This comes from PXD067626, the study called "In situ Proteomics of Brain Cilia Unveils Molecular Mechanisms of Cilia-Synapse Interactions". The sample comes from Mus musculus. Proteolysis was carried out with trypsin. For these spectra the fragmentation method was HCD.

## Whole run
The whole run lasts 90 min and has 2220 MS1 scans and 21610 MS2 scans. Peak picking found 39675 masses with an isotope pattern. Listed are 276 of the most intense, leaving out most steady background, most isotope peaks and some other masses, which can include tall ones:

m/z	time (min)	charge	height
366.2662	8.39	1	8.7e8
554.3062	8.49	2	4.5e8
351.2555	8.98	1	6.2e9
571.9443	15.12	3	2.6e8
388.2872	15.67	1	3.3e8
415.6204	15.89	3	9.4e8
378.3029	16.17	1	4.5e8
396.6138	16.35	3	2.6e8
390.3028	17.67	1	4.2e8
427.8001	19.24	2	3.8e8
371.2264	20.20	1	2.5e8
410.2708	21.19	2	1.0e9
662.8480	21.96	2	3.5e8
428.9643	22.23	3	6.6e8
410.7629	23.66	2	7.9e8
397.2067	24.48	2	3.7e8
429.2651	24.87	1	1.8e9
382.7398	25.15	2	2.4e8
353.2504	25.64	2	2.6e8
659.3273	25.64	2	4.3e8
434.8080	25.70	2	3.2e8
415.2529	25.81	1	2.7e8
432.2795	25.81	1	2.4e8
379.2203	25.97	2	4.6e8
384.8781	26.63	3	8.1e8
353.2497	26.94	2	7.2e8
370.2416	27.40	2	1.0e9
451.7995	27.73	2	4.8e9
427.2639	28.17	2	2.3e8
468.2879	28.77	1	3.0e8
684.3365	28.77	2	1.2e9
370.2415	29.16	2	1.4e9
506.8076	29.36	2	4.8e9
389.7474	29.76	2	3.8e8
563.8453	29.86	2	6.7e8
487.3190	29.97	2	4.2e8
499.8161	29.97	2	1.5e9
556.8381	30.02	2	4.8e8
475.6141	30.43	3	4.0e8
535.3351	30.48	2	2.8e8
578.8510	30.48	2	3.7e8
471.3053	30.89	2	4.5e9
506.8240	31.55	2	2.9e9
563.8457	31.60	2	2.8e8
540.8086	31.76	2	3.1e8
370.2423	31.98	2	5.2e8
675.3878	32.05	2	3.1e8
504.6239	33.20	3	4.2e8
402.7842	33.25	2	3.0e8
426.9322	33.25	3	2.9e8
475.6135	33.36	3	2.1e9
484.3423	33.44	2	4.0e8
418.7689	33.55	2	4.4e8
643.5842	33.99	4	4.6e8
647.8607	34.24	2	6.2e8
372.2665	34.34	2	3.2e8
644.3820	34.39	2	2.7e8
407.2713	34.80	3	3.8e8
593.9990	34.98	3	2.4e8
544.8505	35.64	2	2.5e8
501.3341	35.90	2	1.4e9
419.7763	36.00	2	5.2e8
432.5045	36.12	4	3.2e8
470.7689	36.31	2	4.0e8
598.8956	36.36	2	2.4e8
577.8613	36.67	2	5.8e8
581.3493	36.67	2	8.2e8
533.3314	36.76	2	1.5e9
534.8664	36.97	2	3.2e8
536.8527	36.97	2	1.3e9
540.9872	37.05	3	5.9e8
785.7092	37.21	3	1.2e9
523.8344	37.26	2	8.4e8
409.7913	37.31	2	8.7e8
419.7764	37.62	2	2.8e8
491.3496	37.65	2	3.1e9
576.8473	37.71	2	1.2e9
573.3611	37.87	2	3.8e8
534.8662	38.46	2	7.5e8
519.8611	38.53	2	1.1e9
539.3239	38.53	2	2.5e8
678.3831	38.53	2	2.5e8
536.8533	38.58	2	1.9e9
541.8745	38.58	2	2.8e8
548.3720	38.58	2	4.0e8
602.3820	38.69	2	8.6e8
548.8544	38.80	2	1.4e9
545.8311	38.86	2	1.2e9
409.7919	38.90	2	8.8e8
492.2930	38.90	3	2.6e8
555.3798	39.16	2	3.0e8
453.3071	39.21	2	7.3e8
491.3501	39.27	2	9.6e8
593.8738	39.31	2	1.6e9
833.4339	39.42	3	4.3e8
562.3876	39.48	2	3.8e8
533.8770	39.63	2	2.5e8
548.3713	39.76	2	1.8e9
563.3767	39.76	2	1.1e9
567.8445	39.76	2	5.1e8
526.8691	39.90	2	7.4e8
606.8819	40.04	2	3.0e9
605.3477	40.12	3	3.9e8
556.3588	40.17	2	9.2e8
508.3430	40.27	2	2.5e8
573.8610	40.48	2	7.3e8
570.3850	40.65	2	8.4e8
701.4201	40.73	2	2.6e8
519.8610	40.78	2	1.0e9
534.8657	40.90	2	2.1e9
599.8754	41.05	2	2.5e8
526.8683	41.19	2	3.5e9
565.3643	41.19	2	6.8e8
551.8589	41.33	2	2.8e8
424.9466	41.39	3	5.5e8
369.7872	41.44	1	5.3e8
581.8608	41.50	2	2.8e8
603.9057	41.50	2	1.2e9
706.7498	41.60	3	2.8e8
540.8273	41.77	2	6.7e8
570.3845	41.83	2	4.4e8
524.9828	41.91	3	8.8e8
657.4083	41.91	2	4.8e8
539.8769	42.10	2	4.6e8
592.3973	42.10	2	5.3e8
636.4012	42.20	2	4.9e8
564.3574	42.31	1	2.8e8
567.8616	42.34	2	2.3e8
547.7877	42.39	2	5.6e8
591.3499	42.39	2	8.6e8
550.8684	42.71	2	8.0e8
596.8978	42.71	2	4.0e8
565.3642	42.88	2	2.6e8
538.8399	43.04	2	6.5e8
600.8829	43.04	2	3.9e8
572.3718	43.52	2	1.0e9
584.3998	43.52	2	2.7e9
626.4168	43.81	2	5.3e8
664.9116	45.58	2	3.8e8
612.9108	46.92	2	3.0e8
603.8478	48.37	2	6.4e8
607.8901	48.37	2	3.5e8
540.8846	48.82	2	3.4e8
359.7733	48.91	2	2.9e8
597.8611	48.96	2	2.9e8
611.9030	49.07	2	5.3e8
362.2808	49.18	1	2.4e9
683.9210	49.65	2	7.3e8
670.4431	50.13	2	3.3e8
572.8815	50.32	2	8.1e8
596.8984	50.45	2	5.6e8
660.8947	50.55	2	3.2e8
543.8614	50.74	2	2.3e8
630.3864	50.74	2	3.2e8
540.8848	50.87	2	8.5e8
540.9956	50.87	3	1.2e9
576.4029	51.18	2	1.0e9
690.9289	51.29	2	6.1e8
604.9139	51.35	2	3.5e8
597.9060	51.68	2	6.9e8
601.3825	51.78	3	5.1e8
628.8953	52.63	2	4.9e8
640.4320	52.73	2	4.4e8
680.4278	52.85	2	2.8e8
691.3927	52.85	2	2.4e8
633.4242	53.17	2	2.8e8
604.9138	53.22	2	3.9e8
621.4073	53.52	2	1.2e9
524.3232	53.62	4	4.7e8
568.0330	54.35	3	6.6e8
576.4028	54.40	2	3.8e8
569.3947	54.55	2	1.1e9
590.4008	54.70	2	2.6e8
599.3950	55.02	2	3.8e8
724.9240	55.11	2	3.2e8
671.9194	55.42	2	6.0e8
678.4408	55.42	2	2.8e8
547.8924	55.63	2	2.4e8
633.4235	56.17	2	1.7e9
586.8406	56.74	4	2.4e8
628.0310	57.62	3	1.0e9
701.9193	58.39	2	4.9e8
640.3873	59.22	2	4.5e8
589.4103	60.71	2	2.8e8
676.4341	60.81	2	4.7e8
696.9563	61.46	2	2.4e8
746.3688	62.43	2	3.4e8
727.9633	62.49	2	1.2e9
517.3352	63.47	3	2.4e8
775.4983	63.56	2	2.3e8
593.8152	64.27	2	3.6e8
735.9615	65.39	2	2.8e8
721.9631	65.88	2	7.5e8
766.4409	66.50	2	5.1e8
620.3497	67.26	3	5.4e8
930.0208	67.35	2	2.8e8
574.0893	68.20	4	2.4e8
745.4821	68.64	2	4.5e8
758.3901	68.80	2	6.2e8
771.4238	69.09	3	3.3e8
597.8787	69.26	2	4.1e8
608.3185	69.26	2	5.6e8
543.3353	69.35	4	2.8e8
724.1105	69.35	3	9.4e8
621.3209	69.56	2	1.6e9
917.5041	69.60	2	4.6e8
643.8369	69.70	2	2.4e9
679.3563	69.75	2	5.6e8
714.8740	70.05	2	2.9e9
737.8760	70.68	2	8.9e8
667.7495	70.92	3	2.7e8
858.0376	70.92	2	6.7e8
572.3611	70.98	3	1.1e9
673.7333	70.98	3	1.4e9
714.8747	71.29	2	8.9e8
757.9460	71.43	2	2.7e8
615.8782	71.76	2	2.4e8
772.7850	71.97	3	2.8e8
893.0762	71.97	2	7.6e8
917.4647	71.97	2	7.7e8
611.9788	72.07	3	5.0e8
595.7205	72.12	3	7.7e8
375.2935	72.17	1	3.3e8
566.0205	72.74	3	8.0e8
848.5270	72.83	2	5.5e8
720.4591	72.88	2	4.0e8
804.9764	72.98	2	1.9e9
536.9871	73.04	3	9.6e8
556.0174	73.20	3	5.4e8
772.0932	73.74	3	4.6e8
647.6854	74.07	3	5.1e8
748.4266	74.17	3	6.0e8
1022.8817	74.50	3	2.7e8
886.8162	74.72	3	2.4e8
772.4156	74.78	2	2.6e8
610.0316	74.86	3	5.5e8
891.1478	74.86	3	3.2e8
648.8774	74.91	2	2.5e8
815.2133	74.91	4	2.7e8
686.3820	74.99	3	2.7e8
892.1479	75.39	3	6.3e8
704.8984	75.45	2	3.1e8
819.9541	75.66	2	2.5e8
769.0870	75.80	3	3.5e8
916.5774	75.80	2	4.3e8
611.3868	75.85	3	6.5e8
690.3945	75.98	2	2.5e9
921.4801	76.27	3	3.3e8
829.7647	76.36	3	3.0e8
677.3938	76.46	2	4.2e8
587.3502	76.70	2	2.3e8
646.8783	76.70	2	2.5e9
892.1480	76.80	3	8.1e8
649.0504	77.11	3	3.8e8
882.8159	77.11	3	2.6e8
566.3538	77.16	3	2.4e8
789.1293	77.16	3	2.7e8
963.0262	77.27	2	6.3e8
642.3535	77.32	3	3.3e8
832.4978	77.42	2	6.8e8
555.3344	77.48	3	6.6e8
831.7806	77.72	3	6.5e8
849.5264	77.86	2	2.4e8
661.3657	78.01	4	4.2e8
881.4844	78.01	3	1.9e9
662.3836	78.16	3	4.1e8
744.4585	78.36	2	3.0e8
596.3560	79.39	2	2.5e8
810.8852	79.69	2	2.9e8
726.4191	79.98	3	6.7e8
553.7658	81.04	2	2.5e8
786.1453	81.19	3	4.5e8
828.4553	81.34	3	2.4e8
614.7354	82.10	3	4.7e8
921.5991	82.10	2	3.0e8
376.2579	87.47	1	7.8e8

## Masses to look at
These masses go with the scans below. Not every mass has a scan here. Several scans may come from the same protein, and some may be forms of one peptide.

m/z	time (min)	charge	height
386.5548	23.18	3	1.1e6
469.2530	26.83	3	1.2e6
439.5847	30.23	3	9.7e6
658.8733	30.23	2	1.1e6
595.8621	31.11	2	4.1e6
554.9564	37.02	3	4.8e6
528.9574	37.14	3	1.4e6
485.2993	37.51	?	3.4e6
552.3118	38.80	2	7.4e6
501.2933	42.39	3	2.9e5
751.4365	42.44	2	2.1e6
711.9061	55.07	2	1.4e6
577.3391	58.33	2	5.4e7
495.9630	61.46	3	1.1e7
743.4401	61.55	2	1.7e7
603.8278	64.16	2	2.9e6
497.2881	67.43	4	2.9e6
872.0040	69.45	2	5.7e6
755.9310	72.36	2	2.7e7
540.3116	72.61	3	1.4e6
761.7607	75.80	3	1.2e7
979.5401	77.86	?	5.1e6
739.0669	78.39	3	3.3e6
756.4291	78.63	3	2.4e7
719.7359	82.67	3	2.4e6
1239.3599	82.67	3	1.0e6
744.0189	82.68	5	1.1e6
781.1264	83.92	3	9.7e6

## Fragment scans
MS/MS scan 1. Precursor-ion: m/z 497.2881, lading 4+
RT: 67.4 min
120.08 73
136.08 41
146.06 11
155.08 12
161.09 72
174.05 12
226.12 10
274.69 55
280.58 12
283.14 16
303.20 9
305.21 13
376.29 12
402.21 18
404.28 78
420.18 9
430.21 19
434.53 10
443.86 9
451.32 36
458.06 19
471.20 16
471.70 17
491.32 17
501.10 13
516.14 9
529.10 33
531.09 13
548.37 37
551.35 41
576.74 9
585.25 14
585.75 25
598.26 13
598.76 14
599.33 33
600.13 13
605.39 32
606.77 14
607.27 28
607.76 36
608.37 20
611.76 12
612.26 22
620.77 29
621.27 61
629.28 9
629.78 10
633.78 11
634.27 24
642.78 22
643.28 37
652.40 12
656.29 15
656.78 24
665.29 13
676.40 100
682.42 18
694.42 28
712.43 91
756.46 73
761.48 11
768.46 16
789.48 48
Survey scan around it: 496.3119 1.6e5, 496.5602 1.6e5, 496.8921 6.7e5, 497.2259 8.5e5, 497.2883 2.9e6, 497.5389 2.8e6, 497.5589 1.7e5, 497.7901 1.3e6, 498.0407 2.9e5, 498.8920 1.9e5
Candidate sequences:
  [TMTpro]-SVAGGLPGAGFYGPK[TMTpro] (confidence 98%)
From: Ryanodine receptor 2 (Ryr2, E9Q401)
Peak assignments: 451.32 y1, 548.37 y2, 274.69 y2++, 605.39 y3, 303.20 y3++, 768.46 y4, 599.33 y9++, 491.32 b2, 676.40 b5, 789.48 b6, 761.48 a6, 226.12 internal PGA, 283.14 internal PGAG, 430.21 internal PGAGF, 120.08 Imm-F, 136.08 Imm-Y, 305.21 intact tag

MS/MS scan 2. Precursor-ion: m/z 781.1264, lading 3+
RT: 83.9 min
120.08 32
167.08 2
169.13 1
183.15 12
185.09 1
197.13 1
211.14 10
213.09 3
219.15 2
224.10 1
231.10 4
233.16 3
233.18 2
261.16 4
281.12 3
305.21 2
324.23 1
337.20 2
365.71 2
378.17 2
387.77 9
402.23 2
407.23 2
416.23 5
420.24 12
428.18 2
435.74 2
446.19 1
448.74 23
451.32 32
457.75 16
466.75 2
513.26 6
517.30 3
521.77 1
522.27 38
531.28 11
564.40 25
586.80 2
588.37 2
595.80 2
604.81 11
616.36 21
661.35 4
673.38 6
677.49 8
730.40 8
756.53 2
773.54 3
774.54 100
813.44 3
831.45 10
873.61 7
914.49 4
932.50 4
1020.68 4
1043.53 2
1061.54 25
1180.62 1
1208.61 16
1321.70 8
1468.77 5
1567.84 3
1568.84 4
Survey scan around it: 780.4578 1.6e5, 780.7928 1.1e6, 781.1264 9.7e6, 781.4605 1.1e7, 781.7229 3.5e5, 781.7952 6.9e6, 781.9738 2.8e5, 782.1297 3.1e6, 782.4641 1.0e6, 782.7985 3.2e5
Candidate sequences:
  [TMTpro]-DPVGGTTEFLFVPLIK[TMTpro] (confidence 99%)
From: Ryanodine receptor 2 (Ryr2, E9Q401)
Peak assignments: 451.32 y1, 564.40 y2, 677.49 y3, 774.54 y4, 387.77 y4++, 873.61 y5, 1020.68 y6, 420.24 b1, 517.30 b2, 616.36 b3, 673.38 b4, 730.40 b5, 831.45 b6, 932.50 b7, 1061.54 b8, 1208.61 b9, 1321.70 b10, 1468.77 b11, 1567.84 b12, 756.53 y4-H2O, 813.44 b6-H2O, 914.49 b7-H2O, 1043.53 b8-H2O, 588.37 a3, 1180.62 a9, 169.13 internal PV-CO, 183.15 internal PL-CO, 197.13 internal PV, 211.14 internal PL, 213.09 internal TE-H2O, 231.10 internal TE, 233.16 internal FL-CO, 261.16 internal FL, 324.23 internal PLI, 378.17 internal TEF, 513.26 internal PVGGTT, 120.08 Imm-F, 305.21 intact tag, 1568.84 b12 13C

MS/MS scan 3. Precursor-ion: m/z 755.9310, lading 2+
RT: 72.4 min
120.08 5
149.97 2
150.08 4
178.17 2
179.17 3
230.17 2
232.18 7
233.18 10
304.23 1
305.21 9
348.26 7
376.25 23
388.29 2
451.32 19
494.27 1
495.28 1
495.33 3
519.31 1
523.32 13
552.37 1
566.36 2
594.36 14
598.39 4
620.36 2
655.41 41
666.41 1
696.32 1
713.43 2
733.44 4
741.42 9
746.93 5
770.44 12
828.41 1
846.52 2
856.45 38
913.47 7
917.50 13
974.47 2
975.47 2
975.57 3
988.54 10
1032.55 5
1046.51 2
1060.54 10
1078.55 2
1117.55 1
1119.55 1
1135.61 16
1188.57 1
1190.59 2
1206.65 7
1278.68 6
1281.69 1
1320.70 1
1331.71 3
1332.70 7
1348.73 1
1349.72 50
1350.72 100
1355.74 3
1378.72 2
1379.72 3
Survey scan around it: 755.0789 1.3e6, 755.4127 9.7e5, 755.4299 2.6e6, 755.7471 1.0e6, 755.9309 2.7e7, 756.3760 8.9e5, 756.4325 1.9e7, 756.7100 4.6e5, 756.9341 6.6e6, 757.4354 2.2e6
Candidate sequences:
  [TMTpro]-AFAFDGFK[TMTpro] (confidence 99%)
From: Ryanodine receptor 2 (Ryr2, E9Q401)
Peak assignments: 451.32 y1, 598.39 y2, 655.41 y3, 770.44 y4, 917.50 y5, 988.54 y6, 1135.61 y7, 376.25 b1, 523.32 b2, 594.36 b3, 741.42 b4, 856.45 b5, 913.47 b6, 1060.54 b7, 348.26 a1, 495.33 a2, 566.36 a3, 713.43 a4, 1032.55 a7, 746.93 precursor-H2O++, 120.08 Imm-F, 305.21 intact tag

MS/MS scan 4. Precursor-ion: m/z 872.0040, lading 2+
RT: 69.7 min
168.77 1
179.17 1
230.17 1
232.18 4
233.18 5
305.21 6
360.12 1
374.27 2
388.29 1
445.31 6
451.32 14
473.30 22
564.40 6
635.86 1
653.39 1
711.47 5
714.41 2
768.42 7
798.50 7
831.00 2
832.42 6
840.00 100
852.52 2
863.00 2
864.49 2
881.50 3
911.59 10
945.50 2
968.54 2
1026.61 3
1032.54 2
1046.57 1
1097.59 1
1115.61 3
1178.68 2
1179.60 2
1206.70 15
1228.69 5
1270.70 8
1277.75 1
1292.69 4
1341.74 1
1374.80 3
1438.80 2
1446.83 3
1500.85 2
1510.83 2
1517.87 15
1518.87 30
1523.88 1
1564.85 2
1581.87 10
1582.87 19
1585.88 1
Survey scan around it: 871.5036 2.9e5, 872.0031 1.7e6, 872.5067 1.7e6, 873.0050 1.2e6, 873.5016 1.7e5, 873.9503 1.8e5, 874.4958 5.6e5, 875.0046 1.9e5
Candidate sequences:
  [TMTpro]-PAPM[Oxidation]DLSFIK[TMTpro] (confidence 80%)
  [TMTpro]-PAP[Oxidation]MDLSFIK[TMTpro] (confidence 20%)
From: Ryanodine receptor 2 (Ryr2, E9Q401)
Peak assignments under the best match: 451.32 y1, 564.40 y2, 711.47 y3, 798.50 y4, 911.59 y5, 1026.61 y6, 1270.70 y8, 635.86 y8++, 1341.74 y9, 473.30 b2, 832.42 b5, 945.50 b6, 1032.54 b7, 1179.60 b8, 1292.69 b9, 1206.70 y8-CH4SO, 1277.75 y9-CH4SO, 653.39 b4-CH4SO, 768.42 b5-CH4SO, 881.50 b6-CH4SO, 968.54 b7-CH4SO, 1115.61 b8-CH4SO, 1228.69 b9-CH4SO, 374.27 a1, 445.31 a2, 840.00 precursor-CH4SO++, 863.00 precursor-H2O++, 360.12 internal PM[Oxidation]D, 305.21 intact tag

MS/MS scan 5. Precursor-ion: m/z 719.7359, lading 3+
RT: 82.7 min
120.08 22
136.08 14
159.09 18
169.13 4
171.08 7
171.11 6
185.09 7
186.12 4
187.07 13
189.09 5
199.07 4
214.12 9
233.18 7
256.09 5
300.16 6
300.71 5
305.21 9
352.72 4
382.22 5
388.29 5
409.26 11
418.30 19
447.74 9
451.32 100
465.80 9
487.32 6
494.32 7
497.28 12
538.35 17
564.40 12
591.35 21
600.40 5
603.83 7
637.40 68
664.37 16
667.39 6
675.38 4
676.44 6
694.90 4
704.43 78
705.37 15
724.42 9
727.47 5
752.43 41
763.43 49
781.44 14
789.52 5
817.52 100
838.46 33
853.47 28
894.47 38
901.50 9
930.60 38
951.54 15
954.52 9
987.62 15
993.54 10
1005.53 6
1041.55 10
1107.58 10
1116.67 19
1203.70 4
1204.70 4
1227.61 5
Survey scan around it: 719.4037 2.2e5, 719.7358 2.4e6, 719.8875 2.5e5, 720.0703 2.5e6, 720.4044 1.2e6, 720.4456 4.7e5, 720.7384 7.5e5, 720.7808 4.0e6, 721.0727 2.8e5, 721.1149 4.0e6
Candidate sequences:
  [TMTpro]-VMEVMVNVLGGGESK[TMTpro] (confidence 99%)
From: Ryanodine receptor 2 (Ryr2, E9Q401) (or a close relative)
Peak assignments: 451.32 y1, 538.35 y2, 667.39 y3, 724.42 y4, 781.44 y5, 838.46 y6, 951.54 y7, 664.37 b3, 763.43 b4, 894.47 b5, 993.54 b6, 1107.58 b7, 382.22 y5-H2O++, 305.21 intact tag

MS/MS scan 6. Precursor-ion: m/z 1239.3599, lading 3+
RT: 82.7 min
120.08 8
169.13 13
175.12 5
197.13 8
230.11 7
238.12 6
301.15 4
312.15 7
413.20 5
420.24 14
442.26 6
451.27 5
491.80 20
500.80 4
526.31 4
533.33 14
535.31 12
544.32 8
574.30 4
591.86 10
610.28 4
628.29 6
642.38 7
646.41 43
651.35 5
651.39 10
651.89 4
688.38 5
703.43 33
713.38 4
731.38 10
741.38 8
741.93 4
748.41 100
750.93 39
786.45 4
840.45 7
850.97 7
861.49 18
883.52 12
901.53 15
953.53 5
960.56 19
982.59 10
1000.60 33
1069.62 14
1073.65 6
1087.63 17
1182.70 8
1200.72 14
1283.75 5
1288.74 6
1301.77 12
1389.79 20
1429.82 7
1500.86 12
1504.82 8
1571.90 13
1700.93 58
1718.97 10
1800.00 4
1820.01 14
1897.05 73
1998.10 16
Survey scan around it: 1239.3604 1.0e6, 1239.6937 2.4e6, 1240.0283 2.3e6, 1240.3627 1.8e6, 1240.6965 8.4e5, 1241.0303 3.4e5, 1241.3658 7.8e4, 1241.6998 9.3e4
Candidate sequences:
  [TMTpro]-DLLGPTVSLTQAAFTPVPVDTSQIVLPPHLER (confidence 99%)
From: Ryanodine receptor 2 (Ryr2, E9Q401)
Peak assignments: 175.12 y1, 651.35 y5, 748.41 y6, 861.49 y7, 960.56 y8, 1073.65 y9, 1288.74 y11, 1389.79 y12, 1504.82 y13, 1700.93 y15, 850.97 y15++, 1800.00 y16, 1897.05 y17, 1998.10 y18, 420.24 b1, 533.33 b2, 646.41 b3, 703.43 b4, 901.53 b6, 1000.60 b7, 1087.63 b8, 1200.72 b9, 1301.77 b10, 1429.82 b11, 1500.86 b12, 1571.90 b13, 1718.97 b14, 1820.01 b15, 731.38 y6-NH3, 883.52 b6-H2O, 982.59 b7-H2O, 1069.62 b8-H2O, 1182.70 b9-H2O, 1283.75 b10-H2O, 169.13 internal PV-CO, 197.13 internal PV, 230.11 internal TQ, 301.15 internal TQA, 312.15 internal PVD, 413.20 internal PVDT, 574.30 internal PPHLE, 628.29 internal PVDTSQ, 120.08 Imm-F

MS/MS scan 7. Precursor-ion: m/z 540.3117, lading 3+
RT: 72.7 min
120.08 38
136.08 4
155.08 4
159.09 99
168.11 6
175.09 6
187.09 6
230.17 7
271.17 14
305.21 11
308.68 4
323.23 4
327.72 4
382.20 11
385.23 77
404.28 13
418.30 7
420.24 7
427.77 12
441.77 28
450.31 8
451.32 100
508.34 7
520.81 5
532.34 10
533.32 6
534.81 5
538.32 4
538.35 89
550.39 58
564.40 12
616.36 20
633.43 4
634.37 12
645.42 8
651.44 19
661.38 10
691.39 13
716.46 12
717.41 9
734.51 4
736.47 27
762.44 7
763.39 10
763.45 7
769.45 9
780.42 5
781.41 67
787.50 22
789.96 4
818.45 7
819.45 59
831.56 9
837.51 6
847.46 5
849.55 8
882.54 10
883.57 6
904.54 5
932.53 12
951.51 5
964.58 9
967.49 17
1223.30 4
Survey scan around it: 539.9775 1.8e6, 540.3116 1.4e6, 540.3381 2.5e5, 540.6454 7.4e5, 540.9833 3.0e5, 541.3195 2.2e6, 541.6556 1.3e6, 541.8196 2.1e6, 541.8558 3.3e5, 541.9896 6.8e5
Candidate sequences:
  [TMTpro]-DITM[Oxidation]WLSK[TMTpro] at M+1 (confidence 99%)
From: Ryanodine receptor 2 (Ryr2, E9Q401)
Peak assignments: 451.32 y1, 538.35 y2, 651.44 y3, 837.51 y4, 420.24 b1, 533.32 b2, 634.37 b3, 781.41 b4, 967.49 b5, 633.43 y3-H2O, 616.36 b3-H2O, 717.41 b4-CH4SO, 763.39 b4-H2O, 159.09 Imm-W, 305.21 intact tag

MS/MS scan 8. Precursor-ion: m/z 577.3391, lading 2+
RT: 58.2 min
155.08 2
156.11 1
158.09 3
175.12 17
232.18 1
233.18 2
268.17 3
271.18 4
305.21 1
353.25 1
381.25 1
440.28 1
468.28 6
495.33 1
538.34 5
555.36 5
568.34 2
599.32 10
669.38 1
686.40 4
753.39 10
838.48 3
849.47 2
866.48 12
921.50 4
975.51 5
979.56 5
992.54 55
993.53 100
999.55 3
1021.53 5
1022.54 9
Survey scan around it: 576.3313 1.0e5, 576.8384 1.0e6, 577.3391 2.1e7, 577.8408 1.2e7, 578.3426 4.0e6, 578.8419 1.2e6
Candidate sequences:
  [TMTpro]-YMPGLLR (confidence 99%)
From: Ryanodine receptor 2 (Ryr2, E9Q401)
Peak assignments: 175.12 y1, 555.36 y5, 686.40 y6, 468.28 b1, 599.32 b2, 753.39 b4, 866.48 b5, 979.56 b6, 158.09 y1-NH3, 271.18 y2-NH3, 538.34 y5-NH3, 669.38 y6-NH3, 440.28 a1, 838.48 a5, 568.34 precursor-H2O++, 268.17 internal PGL, 381.25 internal PGLL, 305.21 intact tag

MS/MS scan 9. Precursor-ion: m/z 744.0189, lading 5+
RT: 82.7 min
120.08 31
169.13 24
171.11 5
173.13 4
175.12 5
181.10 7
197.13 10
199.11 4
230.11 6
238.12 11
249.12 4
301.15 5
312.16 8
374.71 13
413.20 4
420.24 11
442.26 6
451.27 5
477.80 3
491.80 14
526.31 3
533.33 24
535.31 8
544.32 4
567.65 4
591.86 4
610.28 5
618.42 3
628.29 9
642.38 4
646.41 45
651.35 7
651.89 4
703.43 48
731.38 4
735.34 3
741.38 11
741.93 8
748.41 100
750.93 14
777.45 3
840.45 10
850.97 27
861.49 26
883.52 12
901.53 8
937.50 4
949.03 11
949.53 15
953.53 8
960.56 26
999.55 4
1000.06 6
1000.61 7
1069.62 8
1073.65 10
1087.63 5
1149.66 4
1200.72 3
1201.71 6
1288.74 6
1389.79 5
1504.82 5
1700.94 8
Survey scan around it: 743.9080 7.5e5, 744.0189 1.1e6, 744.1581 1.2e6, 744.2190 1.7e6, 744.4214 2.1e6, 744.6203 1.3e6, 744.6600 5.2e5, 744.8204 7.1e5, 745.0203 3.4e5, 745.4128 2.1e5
Same neutral mass as scan 6, at another charge and at about the same time. Recurring here: scan 6's y7, y8, y9, y11, y12, y13, y15 and y15++.
Candidate sequences:
  [TMTpro]-DLLGPTVSLTQAAFTPVPVDTSQIVLPPHLER (confidence 99%)
From: Ryanodine receptor 2 (Ryr2, E9Q401)
Peak assignments: 175.12 y1, 748.41 y6, 374.71 y6++, 861.49 y7, 960.56 y8, 1073.65 y9, 1201.71 y10, 1288.74 y11, 1389.79 y12, 1504.82 y13, 1700.94 y15, 850.97 y15++, 567.65 y15+++, 949.03 y17++, 999.55 y18++, 420.24 b1, 533.33 b2, 646.41 b3, 703.43 b4, 901.53 b6, 1087.63 b8, 1200.72 b9, 731.38 y6-NH3, 883.52 b6-H2O, 1069.62 b8-H2O, 618.42 a3, 169.13 internal PV-CO, 171.11 internal LG, 181.10 internal PT-H2O, 197.13 internal PV, 199.11 internal PT, 230.11 internal TQ, 249.12 internal FT, 301.15 internal TQA, 312.16 internal PVD, 413.20 internal PVDT, 628.29 internal PVDTSQ, 120.08 Imm-F, 949.53 y17++ 13C, 1000.06 y18++ 13C

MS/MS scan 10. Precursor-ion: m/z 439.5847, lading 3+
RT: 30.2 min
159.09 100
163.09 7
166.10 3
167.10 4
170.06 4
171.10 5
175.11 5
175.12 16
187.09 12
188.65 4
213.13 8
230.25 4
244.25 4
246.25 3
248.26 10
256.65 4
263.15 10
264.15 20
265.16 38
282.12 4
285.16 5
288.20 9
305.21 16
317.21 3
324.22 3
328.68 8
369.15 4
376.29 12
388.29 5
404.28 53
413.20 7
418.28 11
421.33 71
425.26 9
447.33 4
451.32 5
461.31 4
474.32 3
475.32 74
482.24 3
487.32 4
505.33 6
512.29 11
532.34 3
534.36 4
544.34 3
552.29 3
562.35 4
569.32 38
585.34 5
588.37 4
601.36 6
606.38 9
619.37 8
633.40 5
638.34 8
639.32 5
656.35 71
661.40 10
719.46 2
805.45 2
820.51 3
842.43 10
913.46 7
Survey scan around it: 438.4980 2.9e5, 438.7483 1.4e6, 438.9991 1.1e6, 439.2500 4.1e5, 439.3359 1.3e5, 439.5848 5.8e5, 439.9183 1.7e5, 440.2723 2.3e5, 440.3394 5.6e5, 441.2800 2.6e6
Candidate sequences:
  [TMTpro]-VAWSGSHIR (confidence 99%)
From: Ryanodine receptor 2 (Ryr2, E9Q401)
Peak assignments: 175.12 y1, 288.20 y2, 425.26 y3, 213.13 y3++, 512.29 y4, 256.65 y4++, 569.32 y5, 285.16 y5++, 656.35 y6, 328.68 y6++, 842.43 y7, 913.46 y8, 404.28 b1, 475.32 b2, 661.40 b3, 805.45 b5, 552.29 y5-NH3, 638.34 y6-H2O, 639.32 y6-NH3, 413.20 y7-NH3++, 376.29 a1, 447.33 a2, 633.40 a3, 282.12 internal GSH, 369.15 internal SGSH, 159.09 Imm-W, 305.21 intact tag

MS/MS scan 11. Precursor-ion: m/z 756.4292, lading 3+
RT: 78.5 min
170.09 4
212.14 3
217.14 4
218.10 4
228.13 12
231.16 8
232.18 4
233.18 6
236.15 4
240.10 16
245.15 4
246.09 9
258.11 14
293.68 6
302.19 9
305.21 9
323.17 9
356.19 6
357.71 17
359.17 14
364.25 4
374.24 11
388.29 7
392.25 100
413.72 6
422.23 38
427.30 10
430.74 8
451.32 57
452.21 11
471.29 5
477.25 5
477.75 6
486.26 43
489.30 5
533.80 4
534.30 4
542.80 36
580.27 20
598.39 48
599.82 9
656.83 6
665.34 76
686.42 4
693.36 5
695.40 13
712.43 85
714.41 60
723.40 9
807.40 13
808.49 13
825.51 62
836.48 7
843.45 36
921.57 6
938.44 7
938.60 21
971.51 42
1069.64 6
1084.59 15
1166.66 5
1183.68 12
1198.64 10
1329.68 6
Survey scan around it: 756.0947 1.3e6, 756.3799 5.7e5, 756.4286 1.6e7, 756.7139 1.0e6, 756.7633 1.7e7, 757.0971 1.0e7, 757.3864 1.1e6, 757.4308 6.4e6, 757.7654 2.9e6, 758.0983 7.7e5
Candidate sequences:
  [TMTpro]-SPPQEQINMLLNFK[TMTpro] (confidence 99%)
From: Ryanodine receptor 2 (Ryr2, E9Q401)
Peak assignments: 451.32 y1, 598.39 y2, 712.43 y3, 825.51 y4, 938.60 y5, 1069.64 y6, 1183.68 y7, 392.25 b1, 489.30 b2, 714.41 b4, 843.45 b5, 971.51 b6, 1084.59 b7, 1198.64 b8, 1329.68 b9, 695.40 y3-NH3, 808.49 y4-NH3, 921.57 y5-NH3, 1166.66 y7-NH3, 471.29 b2-H2O, 364.25 a1, 686.42 a4, 218.10 internal NM-CO, 228.13 internal IN, 240.10 internal QE-H2O, 246.09 internal NM, 258.11 internal QE, 323.17 internal PPQ, 356.19 internal QIN, 359.17 internal INM, 452.21 internal PPQE, 580.27 internal PPQEQ, 693.36 internal PPQEQI, 305.21 intact tag

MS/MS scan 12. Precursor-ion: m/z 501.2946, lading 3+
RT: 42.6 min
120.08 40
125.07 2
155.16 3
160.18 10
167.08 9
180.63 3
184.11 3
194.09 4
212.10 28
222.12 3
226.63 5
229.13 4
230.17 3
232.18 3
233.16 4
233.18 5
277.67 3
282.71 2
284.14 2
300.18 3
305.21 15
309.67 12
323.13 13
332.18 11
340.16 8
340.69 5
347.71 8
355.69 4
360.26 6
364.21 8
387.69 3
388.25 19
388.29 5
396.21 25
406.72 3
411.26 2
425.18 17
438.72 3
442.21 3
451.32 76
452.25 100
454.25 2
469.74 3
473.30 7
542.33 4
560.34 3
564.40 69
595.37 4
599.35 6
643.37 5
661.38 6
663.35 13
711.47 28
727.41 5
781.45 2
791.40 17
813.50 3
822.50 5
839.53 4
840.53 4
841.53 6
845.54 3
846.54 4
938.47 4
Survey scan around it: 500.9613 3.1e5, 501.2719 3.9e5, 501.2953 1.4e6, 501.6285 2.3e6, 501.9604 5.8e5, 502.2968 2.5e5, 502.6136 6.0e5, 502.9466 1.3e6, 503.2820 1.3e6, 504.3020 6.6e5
Candidate sequences:
  [TMTpro]-M[Oxidation]PNQFLK[TMTpro] (confidence 98%)
From: Ryanodine receptor 2 (Ryr2, E9Q401)
Peak assignments: 451.32 y1, 564.40 y2, 282.71 y2++, 711.47 y3, 839.53 y4, 452.25 b1, 663.35 b3, 791.40 b4, 938.47 b5, 822.50 y4-NH3, 599.35 b3-CH4SO, 727.41 b4-CH4SO, 184.11 internal PN-CO, 212.10 internal PN, 340.16 internal PNQ, 120.08 Imm-F, 305.21 intact tag

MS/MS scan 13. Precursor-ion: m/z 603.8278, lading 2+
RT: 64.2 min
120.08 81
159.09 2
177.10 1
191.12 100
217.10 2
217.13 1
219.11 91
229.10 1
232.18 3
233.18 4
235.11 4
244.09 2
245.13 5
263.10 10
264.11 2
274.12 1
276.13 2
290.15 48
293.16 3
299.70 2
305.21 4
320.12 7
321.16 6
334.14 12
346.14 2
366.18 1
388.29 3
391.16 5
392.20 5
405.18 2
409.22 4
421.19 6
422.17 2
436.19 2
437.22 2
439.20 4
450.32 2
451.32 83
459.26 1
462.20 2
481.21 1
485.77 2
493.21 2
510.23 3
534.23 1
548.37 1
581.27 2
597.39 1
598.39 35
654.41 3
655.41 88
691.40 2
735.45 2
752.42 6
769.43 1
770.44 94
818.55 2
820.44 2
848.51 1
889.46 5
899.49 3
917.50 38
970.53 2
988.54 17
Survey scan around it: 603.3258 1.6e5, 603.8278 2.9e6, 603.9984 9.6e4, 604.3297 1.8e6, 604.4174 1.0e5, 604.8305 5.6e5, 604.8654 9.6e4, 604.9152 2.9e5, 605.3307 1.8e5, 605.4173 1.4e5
Compared with scan 3, the neutral mass is about 304.21 Da lighter. Recurring here: that scan's y1, y2, y3, y4, y5 and y6. Shifted by that mass: that scan's b2 to 219.11, b3 to 290.15, b4 to 437.22.
Candidate sequences:
  AFAFDGFK[TMTpro] (confidence 99%)
From: Ryanodine receptor 2 (Ryr2, E9Q401)
Peak assignments: 451.32 y1, 598.39 y2, 655.41 y3, 770.44 y4, 917.50 y5, 459.26 y5++, 988.54 y6, 219.11 b2, 290.15 b3, 437.22 b4, 752.42 y4-H2O, 899.49 y5-H2O, 970.53 y6-H2O, 485.77 y6-H2O++, 534.23 b5-H2O, 191.12 a2, 409.22 a4, 235.11 internal FD-CO, 263.10 internal FD, 320.12 internal FDG, 334.14 internal AFD, 366.18 internal FAF, 391.16 internal AFDG, 481.21 internal FAFD, 120.08 Imm-F, 305.21 intact tag

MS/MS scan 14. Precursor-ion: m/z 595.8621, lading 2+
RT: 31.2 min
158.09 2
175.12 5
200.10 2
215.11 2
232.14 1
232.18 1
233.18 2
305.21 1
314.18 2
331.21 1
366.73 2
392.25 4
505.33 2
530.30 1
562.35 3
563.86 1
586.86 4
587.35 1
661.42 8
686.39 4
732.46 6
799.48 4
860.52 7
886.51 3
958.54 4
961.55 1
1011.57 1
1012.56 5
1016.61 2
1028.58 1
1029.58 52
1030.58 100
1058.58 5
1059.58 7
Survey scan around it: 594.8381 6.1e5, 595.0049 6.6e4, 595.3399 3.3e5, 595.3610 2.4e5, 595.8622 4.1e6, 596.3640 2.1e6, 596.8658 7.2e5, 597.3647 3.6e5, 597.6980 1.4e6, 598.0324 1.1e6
Candidate sequences:
  [TMTpro]-SLGVAQVGR (confidence 99%)
From: Ryanodine receptor 2 (Ryr2, E9Q401)
Peak assignments: 175.12 y1, 232.14 y2, 331.21 y3, 530.30 y5, 686.39 y7, 799.48 y8, 392.25 b1, 505.33 b2, 562.35 b3, 661.42 b4, 732.46 b5, 860.52 b6, 1016.61 b8, 158.09 y1-NH3, 215.11 y2-NH3, 314.18 y3-NH3, 586.86 precursor-H2O++, 587.35 precursor-NH3++, 305.21 intact tag

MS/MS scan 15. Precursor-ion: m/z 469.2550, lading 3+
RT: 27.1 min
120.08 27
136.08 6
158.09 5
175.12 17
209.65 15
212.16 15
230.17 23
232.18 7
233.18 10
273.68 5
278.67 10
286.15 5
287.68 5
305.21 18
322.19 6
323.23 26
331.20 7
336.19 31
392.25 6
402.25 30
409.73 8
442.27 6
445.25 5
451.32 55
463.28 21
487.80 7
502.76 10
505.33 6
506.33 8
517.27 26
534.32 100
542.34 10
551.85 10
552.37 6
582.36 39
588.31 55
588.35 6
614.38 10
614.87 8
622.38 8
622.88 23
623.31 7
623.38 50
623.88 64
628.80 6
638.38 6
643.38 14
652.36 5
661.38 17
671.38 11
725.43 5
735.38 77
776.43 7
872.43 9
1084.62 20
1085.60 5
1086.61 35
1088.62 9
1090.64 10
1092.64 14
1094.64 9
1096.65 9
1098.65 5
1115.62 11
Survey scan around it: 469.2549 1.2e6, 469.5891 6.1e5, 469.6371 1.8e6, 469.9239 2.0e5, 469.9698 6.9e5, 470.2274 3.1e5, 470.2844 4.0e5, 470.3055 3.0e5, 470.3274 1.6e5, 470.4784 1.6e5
Candidate sequences:
  [TMTpro]-SAAHFADVAGR (confidence 99%)
From: Ryanodine receptor 2 (Ryr2, E9Q401)
Peak assignments: 175.12 y1, 402.25 y4, 517.27 y5, 588.31 y6, 735.38 y7, 872.43 y8, 392.25 b1, 463.28 b2, 534.32 b3, 671.38 b4, 336.19 b4++, 409.73 b5++, 445.25 b6++, 502.76 b7++, 158.09 y1-NH3, 286.15 y3-NH3, 506.33 a3, 120.08 Imm-F, 305.21 intact tag

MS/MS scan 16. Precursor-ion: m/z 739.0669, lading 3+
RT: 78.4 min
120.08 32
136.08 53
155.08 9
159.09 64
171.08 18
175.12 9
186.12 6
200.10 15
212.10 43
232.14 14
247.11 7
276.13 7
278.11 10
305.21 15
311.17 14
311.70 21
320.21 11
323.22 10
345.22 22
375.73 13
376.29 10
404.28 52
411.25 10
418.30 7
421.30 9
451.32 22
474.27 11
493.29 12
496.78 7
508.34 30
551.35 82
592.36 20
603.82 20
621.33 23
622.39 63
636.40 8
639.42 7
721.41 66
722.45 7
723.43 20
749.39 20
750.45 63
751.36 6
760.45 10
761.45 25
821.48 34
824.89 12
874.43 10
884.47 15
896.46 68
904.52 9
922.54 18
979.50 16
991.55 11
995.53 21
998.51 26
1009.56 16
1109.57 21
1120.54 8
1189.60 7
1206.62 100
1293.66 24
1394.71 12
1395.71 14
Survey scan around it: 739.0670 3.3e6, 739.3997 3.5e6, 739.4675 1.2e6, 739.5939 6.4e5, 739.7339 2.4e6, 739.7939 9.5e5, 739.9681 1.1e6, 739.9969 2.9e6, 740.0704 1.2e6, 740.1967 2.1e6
Candidate sequences:
  [TMTpro]-VFAQATSPNVFQFELGR (confidence 99%)
From: Ryanodine receptor 2 (Ryr2, E9Q401)
Peak assignments: 175.12 y1, 232.14 y2, 345.22 y3, 474.27 y4, 621.33 y5, 311.17 y5++, 749.39 y6, 896.46 y7, 995.53 y8, 1109.57 y9, 1206.62 y10, 603.82 y10++, 1293.66 y11, 1394.71 y12, 404.28 b1, 551.35 b2, 622.39 b3, 750.45 b4, 821.48 b5, 922.54 b6, 1009.56 b7, 1189.60 y10-NH3, 904.52 b6-H2O, 991.55 b7-H2O, 376.29 a1, 722.45 a4, 200.10 internal AQ, 212.10 internal PN, 276.13 internal FQ, 120.08 Imm-F, 305.21 intact tag, 1395.71 y12 13C

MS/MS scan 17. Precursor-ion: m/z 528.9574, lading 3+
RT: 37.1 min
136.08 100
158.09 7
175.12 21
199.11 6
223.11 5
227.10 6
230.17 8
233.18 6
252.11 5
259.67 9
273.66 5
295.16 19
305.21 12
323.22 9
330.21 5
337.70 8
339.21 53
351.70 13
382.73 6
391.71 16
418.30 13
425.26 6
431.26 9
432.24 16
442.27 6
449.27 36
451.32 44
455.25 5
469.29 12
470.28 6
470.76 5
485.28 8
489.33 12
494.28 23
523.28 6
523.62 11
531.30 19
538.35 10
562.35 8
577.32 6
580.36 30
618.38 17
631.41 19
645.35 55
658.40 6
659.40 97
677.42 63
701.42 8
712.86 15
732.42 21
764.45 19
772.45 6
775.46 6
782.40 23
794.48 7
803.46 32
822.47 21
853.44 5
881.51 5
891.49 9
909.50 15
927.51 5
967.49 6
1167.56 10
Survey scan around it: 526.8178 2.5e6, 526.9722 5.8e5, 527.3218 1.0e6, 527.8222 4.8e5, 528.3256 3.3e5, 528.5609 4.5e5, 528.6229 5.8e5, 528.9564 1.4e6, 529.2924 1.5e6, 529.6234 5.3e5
Candidate sequences:
  [TMTpro]-LAENAHNVWAR (confidence 99%)
From: Ryanodine receptor 2 (Ryr2, E9Q401)
Peak assignments: 175.12 y1, 432.24 y3, 531.30 y4, 645.35 y5, 782.40 y6, 391.71 y6++, 853.44 y7, 967.49 y8, 1167.56 y10, 418.30 b1, 489.33 b2, 618.38 b3, 732.42 b4, 803.46 b5, 470.76 b6++, 577.32 b8++, 158.09 y1-NH3, 775.46 a5, 523.28 precursor-NH3+++, 305.21 intact tag, 523.62 precursor-NH3+++ 13C

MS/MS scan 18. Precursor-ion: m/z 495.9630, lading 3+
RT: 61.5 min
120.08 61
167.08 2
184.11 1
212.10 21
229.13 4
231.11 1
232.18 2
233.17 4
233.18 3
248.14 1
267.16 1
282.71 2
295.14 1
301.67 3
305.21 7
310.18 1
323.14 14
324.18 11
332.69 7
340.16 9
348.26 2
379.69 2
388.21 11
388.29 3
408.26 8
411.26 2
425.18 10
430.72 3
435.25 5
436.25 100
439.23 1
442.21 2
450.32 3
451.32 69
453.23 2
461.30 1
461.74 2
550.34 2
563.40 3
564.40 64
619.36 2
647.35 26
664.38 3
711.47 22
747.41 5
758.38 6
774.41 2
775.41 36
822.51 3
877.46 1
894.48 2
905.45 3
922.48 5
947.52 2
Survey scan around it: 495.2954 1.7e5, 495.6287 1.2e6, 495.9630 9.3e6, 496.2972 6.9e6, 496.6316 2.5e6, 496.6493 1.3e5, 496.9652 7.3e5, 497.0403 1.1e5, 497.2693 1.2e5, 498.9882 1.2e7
Against scan 12, this peptide measures about 15.99 Da lighter. The peaks in common include that scan's y1, y2, y2++ and y3. Shifted by that mass: scan 12's b1 to 436.25, b3 to 647.35, b4 to 775.41, b5 to 922.48.
Candidate sequences:
  [TMTpro]-MPNQFLK[TMTpro] (confidence 99%)
From: Ryanodine receptor 2 (Ryr2, E9Q401)
Peak assignments: 451.32 y1, 564.40 y2, 282.71 y2++, 711.47 y3, 436.25 b1, 647.35 b3, 775.41 b4, 922.48 b5, 822.51 y4-NH3, 758.38 b4-NH3, 905.45 b5-NH3, 408.26 a1, 619.36 a3, 747.41 a4, 894.48 a5, 184.11 internal PN-CO, 212.10 internal PN, 340.16 internal PNQ, 120.08 Imm-F, 305.21 intact tag

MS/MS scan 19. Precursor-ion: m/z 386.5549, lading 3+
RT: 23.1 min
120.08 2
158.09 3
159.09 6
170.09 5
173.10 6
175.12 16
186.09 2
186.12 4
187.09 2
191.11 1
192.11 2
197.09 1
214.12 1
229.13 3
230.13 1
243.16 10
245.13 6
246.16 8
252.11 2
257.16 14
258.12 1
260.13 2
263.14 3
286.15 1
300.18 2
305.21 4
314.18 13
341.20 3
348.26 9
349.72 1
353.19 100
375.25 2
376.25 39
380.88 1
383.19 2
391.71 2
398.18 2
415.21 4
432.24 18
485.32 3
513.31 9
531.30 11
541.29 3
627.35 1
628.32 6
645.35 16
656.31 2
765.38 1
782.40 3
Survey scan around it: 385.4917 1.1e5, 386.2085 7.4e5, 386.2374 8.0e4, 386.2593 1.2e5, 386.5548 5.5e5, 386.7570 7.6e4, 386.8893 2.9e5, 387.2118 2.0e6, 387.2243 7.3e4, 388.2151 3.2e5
Against scan 17, this peptide measures about 427.21 Da lighter. Shared peaks include that scan's y1, y3, y4, y5, y6 and y6++. Moved by the same mass, divided by the ion's charge: that scan's b5 to 376.25 (b1 here), b6++ to 257.16 (b2++ here).
Candidate sequences:
  [TMTpro]-AHNVWAR (confidence 99%)
From: Ryanodine receptor 2 (Ryr2, E9Q401)
Peak assignments: 175.12 y1, 246.16 y2, 432.24 y3, 531.30 y4, 645.35 y5, 782.40 y6, 391.71 y6++, 376.25 b1, 513.31 b2, 257.16 b2++, 627.35 b3, 314.18 b3++, 158.09 y1-NH3, 229.13 y2-NH3, 415.21 y3-NH3, 628.32 y5-NH3, 765.38 y6-NH3, 383.19 y6-NH3++, 348.26 a1, 485.32 a2, 380.88 precursor-NH3+++, 186.12 internal NV-CO, 214.12 internal NV, 230.13 internal WA-CO, 252.11 internal HN, 258.12 internal WA, 286.15 internal VW, 159.09 Imm-W, 305.21 intact tag

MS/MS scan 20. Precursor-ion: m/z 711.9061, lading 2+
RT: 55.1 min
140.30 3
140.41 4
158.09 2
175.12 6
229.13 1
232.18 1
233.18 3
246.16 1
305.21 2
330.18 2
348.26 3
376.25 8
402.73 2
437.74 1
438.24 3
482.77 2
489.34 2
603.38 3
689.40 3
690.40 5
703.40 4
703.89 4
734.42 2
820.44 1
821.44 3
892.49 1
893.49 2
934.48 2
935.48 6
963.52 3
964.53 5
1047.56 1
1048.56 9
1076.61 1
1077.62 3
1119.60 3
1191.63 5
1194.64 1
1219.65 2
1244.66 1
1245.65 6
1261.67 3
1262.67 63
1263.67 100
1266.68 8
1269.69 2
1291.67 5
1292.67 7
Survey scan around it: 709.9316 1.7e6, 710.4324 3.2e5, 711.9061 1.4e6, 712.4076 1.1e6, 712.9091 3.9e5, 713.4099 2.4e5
Candidate sequences:
  [TMTpro]-ALNMSAALTAR (confidence 99%)
From: Ryanodine receptor 2 (Ryr2, E9Q401) (or a close relative)
Peak assignments: 175.12 y1, 246.16 y2, 689.40 y7, 820.44 y8, 934.48 y9, 1047.56 y10, 376.25 b1, 489.34 b2, 603.38 b3, 734.42 b4, 892.49 b6, 963.52 b7, 1076.61 b8, 158.09 y1-NH3, 229.13 y2-NH3, 330.18 y3-NH3, 348.26 a1, 703.40 precursor-NH3++, 305.21 intact tag

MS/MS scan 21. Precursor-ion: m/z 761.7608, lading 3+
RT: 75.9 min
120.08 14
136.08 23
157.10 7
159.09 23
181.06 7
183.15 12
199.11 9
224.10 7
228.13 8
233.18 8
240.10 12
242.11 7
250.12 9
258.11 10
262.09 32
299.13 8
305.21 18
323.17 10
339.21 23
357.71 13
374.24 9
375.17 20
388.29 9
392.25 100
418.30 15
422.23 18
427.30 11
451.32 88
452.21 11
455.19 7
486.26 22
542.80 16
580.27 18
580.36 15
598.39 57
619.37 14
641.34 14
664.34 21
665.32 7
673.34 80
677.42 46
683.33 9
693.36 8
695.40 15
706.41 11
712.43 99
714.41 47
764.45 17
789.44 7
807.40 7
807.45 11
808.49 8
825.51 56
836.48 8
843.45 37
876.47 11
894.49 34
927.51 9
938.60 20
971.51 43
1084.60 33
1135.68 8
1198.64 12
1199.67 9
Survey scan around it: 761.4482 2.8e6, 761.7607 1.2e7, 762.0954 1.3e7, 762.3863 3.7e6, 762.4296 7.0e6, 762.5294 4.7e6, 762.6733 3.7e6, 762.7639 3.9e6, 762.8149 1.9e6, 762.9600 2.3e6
Relative to scan 11, this peptide measures about 15.99 Da heavier. Recurring here: that scan's b6, b7, b8, y1, y2, y3, y4 and y5. Shifted by that mass: that scan's y7 to 1199.67.
Candidate sequences:
  [TMTpro]-SPPQEQINM[Oxidation]LLNFK[TMTpro] (confidence 99%)
From: Ryanodine receptor 2 (Ryr2, E9Q401)
Peak assignments: 451.32 y1, 598.39 y2, 712.43 y3, 825.51 y4, 938.60 y5, 1199.67 y7, 392.25 b1, 714.41 b4, 843.45 b5, 971.51 b6, 1084.60 b7, 1198.64 b8, 695.40 y3-NH3, 808.49 y4-NH3, 1135.68 y7-CH4SO, 228.13 internal IN, 240.10 internal QE-H2O, 258.11 internal QE, 262.09 internal NM[Oxidation], 323.17 internal PPQ, 375.17 internal INM[Oxidation], 452.21 internal PPQE, 580.27 internal PPQEQ, 693.36 internal PPQEQI, 120.08 Imm-F, 305.21 intact tag

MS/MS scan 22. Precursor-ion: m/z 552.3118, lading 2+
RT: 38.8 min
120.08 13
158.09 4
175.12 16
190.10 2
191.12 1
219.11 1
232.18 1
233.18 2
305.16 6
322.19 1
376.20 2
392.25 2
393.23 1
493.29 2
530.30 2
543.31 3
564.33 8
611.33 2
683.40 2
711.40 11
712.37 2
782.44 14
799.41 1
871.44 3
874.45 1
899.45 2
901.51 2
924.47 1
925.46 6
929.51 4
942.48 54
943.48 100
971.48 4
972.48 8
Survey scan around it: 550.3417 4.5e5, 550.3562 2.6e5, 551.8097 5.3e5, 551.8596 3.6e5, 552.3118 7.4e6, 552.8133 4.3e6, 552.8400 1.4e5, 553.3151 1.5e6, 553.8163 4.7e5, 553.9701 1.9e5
Candidate sequences:
  [TMTpro]-STAFAFR (confidence 99%)
From: Ryanodine receptor 2 (Ryr2, E9Q401)
Peak assignments: 175.12 y1, 322.19 y2, 393.23 y3, 611.33 y5, 712.37 y6, 392.25 b1, 493.29 b2, 564.33 b3, 711.40 b4, 782.44 b5, 929.51 b6, 158.09 y1-NH3, 305.16 y2-NH3, 376.20 y3-NH3, 683.40 a4, 901.51 a6, 543.31 precursor-H2O++, 120.08 Imm-F

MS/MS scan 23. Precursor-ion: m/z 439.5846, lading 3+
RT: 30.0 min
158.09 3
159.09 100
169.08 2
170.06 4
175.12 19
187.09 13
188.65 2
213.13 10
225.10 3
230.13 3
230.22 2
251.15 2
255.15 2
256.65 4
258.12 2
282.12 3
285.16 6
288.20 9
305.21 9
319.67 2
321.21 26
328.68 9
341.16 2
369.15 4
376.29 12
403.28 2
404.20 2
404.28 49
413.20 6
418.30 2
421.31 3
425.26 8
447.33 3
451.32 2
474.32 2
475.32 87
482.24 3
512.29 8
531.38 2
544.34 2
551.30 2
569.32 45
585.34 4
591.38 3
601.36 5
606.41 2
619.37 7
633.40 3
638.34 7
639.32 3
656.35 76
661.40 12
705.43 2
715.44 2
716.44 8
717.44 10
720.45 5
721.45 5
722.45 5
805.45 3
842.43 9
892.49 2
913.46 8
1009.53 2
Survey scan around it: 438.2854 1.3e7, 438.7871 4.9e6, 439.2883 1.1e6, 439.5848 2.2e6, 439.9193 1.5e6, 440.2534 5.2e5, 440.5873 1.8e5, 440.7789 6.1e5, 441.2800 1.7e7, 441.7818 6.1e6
The same precursor as scan 10 and at about the same time. Shared peaks include that scan's y4, y4++, y5, y5++, y6, y6++, y7 and y8.
Candidate sequences:
  [TMTpro]-VAWSGSHIR (confidence 99%)
From: Ryanodine receptor 2 (Ryr2, E9Q401)
Peak assignments: 175.12 y1, 288.20 y2, 425.26 y3, 213.13 y3++, 512.29 y4, 256.65 y4++, 569.32 y5, 285.16 y5++, 656.35 y6, 328.68 y6++, 842.43 y7, 913.46 y8, 404.28 b1, 475.32 b2, 661.40 b3, 805.45 b5, 892.49 b6, 158.09 y1-NH3, 551.30 y5-H2O, 638.34 y6-H2O, 639.32 y6-NH3, 319.67 y6-H2O++, 413.20 y7-NH3++, 376.29 a1, 447.33 a2, 633.40 a3, 225.10 internal SH, 230.13 internal AW-CO, 251.15 internal HI, 258.12 internal AW, 282.12 internal GSH, 369.15 internal SGSH, 159.09 Imm-W, 305.21 intact tag

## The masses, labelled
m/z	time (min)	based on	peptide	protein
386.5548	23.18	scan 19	[TMTpro]-AHNVWAR	Ryr2
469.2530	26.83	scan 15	[TMTpro]-SAAHFADVAGR	Ryr2
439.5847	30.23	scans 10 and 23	[TMTpro]-VAWSGSHIR	Ryr2
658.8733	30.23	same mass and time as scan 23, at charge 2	[TMTpro]-VAWSGSHIR	Ryr2
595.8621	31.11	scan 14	[TMTpro]-SLGVAQVGR	Ryr2
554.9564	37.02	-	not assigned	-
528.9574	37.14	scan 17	[TMTpro]-LAENAHNVWAR	Ryr2
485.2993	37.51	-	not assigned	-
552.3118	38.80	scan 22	[TMTpro]-STAFAFR	Ryr2
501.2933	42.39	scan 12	[TMTpro]-M[Oxidation]PNQFLK[TMTpro]	Ryr2
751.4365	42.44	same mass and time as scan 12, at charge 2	[TMTpro]-M[Oxidation]PNQFLK[TMTpro]	Ryr2
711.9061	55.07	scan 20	[TMTpro]-ALNMSAALTAR	Ryr2 (or a close relative)
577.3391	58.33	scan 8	[TMTpro]-YMPGLLR	Ryr2
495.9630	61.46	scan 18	[TMTpro]-MPNQFLK[TMTpro]	Ryr2
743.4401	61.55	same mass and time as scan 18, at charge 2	[TMTpro]-MPNQFLK[TMTpro]	Ryr2
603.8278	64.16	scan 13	AFAFDGFK[TMTpro]	Ryr2
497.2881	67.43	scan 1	[TMTpro]-SVAGGLPGAGFYGPK[TMTpro]	Ryr2
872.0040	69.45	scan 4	[TMTpro]-PAPM[Oxidation]DLSFIK[TMTpro] (site uncertain)	Ryr2
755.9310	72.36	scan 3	[TMTpro]-AFAFDGFK[TMTpro]	Ryr2
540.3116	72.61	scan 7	[TMTpro]-DITM[Oxidation]WLSK[TMTpro] at M+1	Ryr2
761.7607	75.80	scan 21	[TMTpro]-SPPQEQINM[Oxidation]LLNFK[TMTpro]	Ryr2
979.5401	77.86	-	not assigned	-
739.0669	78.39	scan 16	[TMTpro]-VFAQATSPNVFQFELGR	Ryr2
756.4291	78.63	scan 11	[TMTpro]-SPPQEQINMLLNFK[TMTpro]	Ryr2
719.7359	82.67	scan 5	[TMTpro]-VMEVMVNVLGGGESK[TMTpro]	Ryr2 (or a close relative)
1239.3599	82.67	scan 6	[TMTpro]-DLLGPTVSLTQAAFTPVPVDTSQIVLPPHLER	Ryr2
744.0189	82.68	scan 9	[TMTpro]-DLLGPTVSLTQAAFTPVPVDTSQIVLPPHLER	Ryr2
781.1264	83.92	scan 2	[TMTpro]-DPVGGTTEFLFVPLIK[TMTpro]	Ryr2

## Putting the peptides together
- Scans 1, 2, 3, 4, 5, 6, 7, 8, 9, 10, 11, 12, 13, 14, 15, 16, 17, 18, 19, 20, 21, 22 and 23: 18 peptides of Ryanodine receptor 2 (Ryr2, E9Q401). These scans cover residues 282-290, 326-332, 510-520, 849-880, 978-987, 999-1009, 1134-1141, 1206-1214, 1246-1253, 1317-1331, 1544-1560, 1600-1606, 1694-1700, 1809-1824, 1949-1959, 1966-1979 and 2170-2184 of its 4966 residues. 2 of the peptides could also come from a close relative.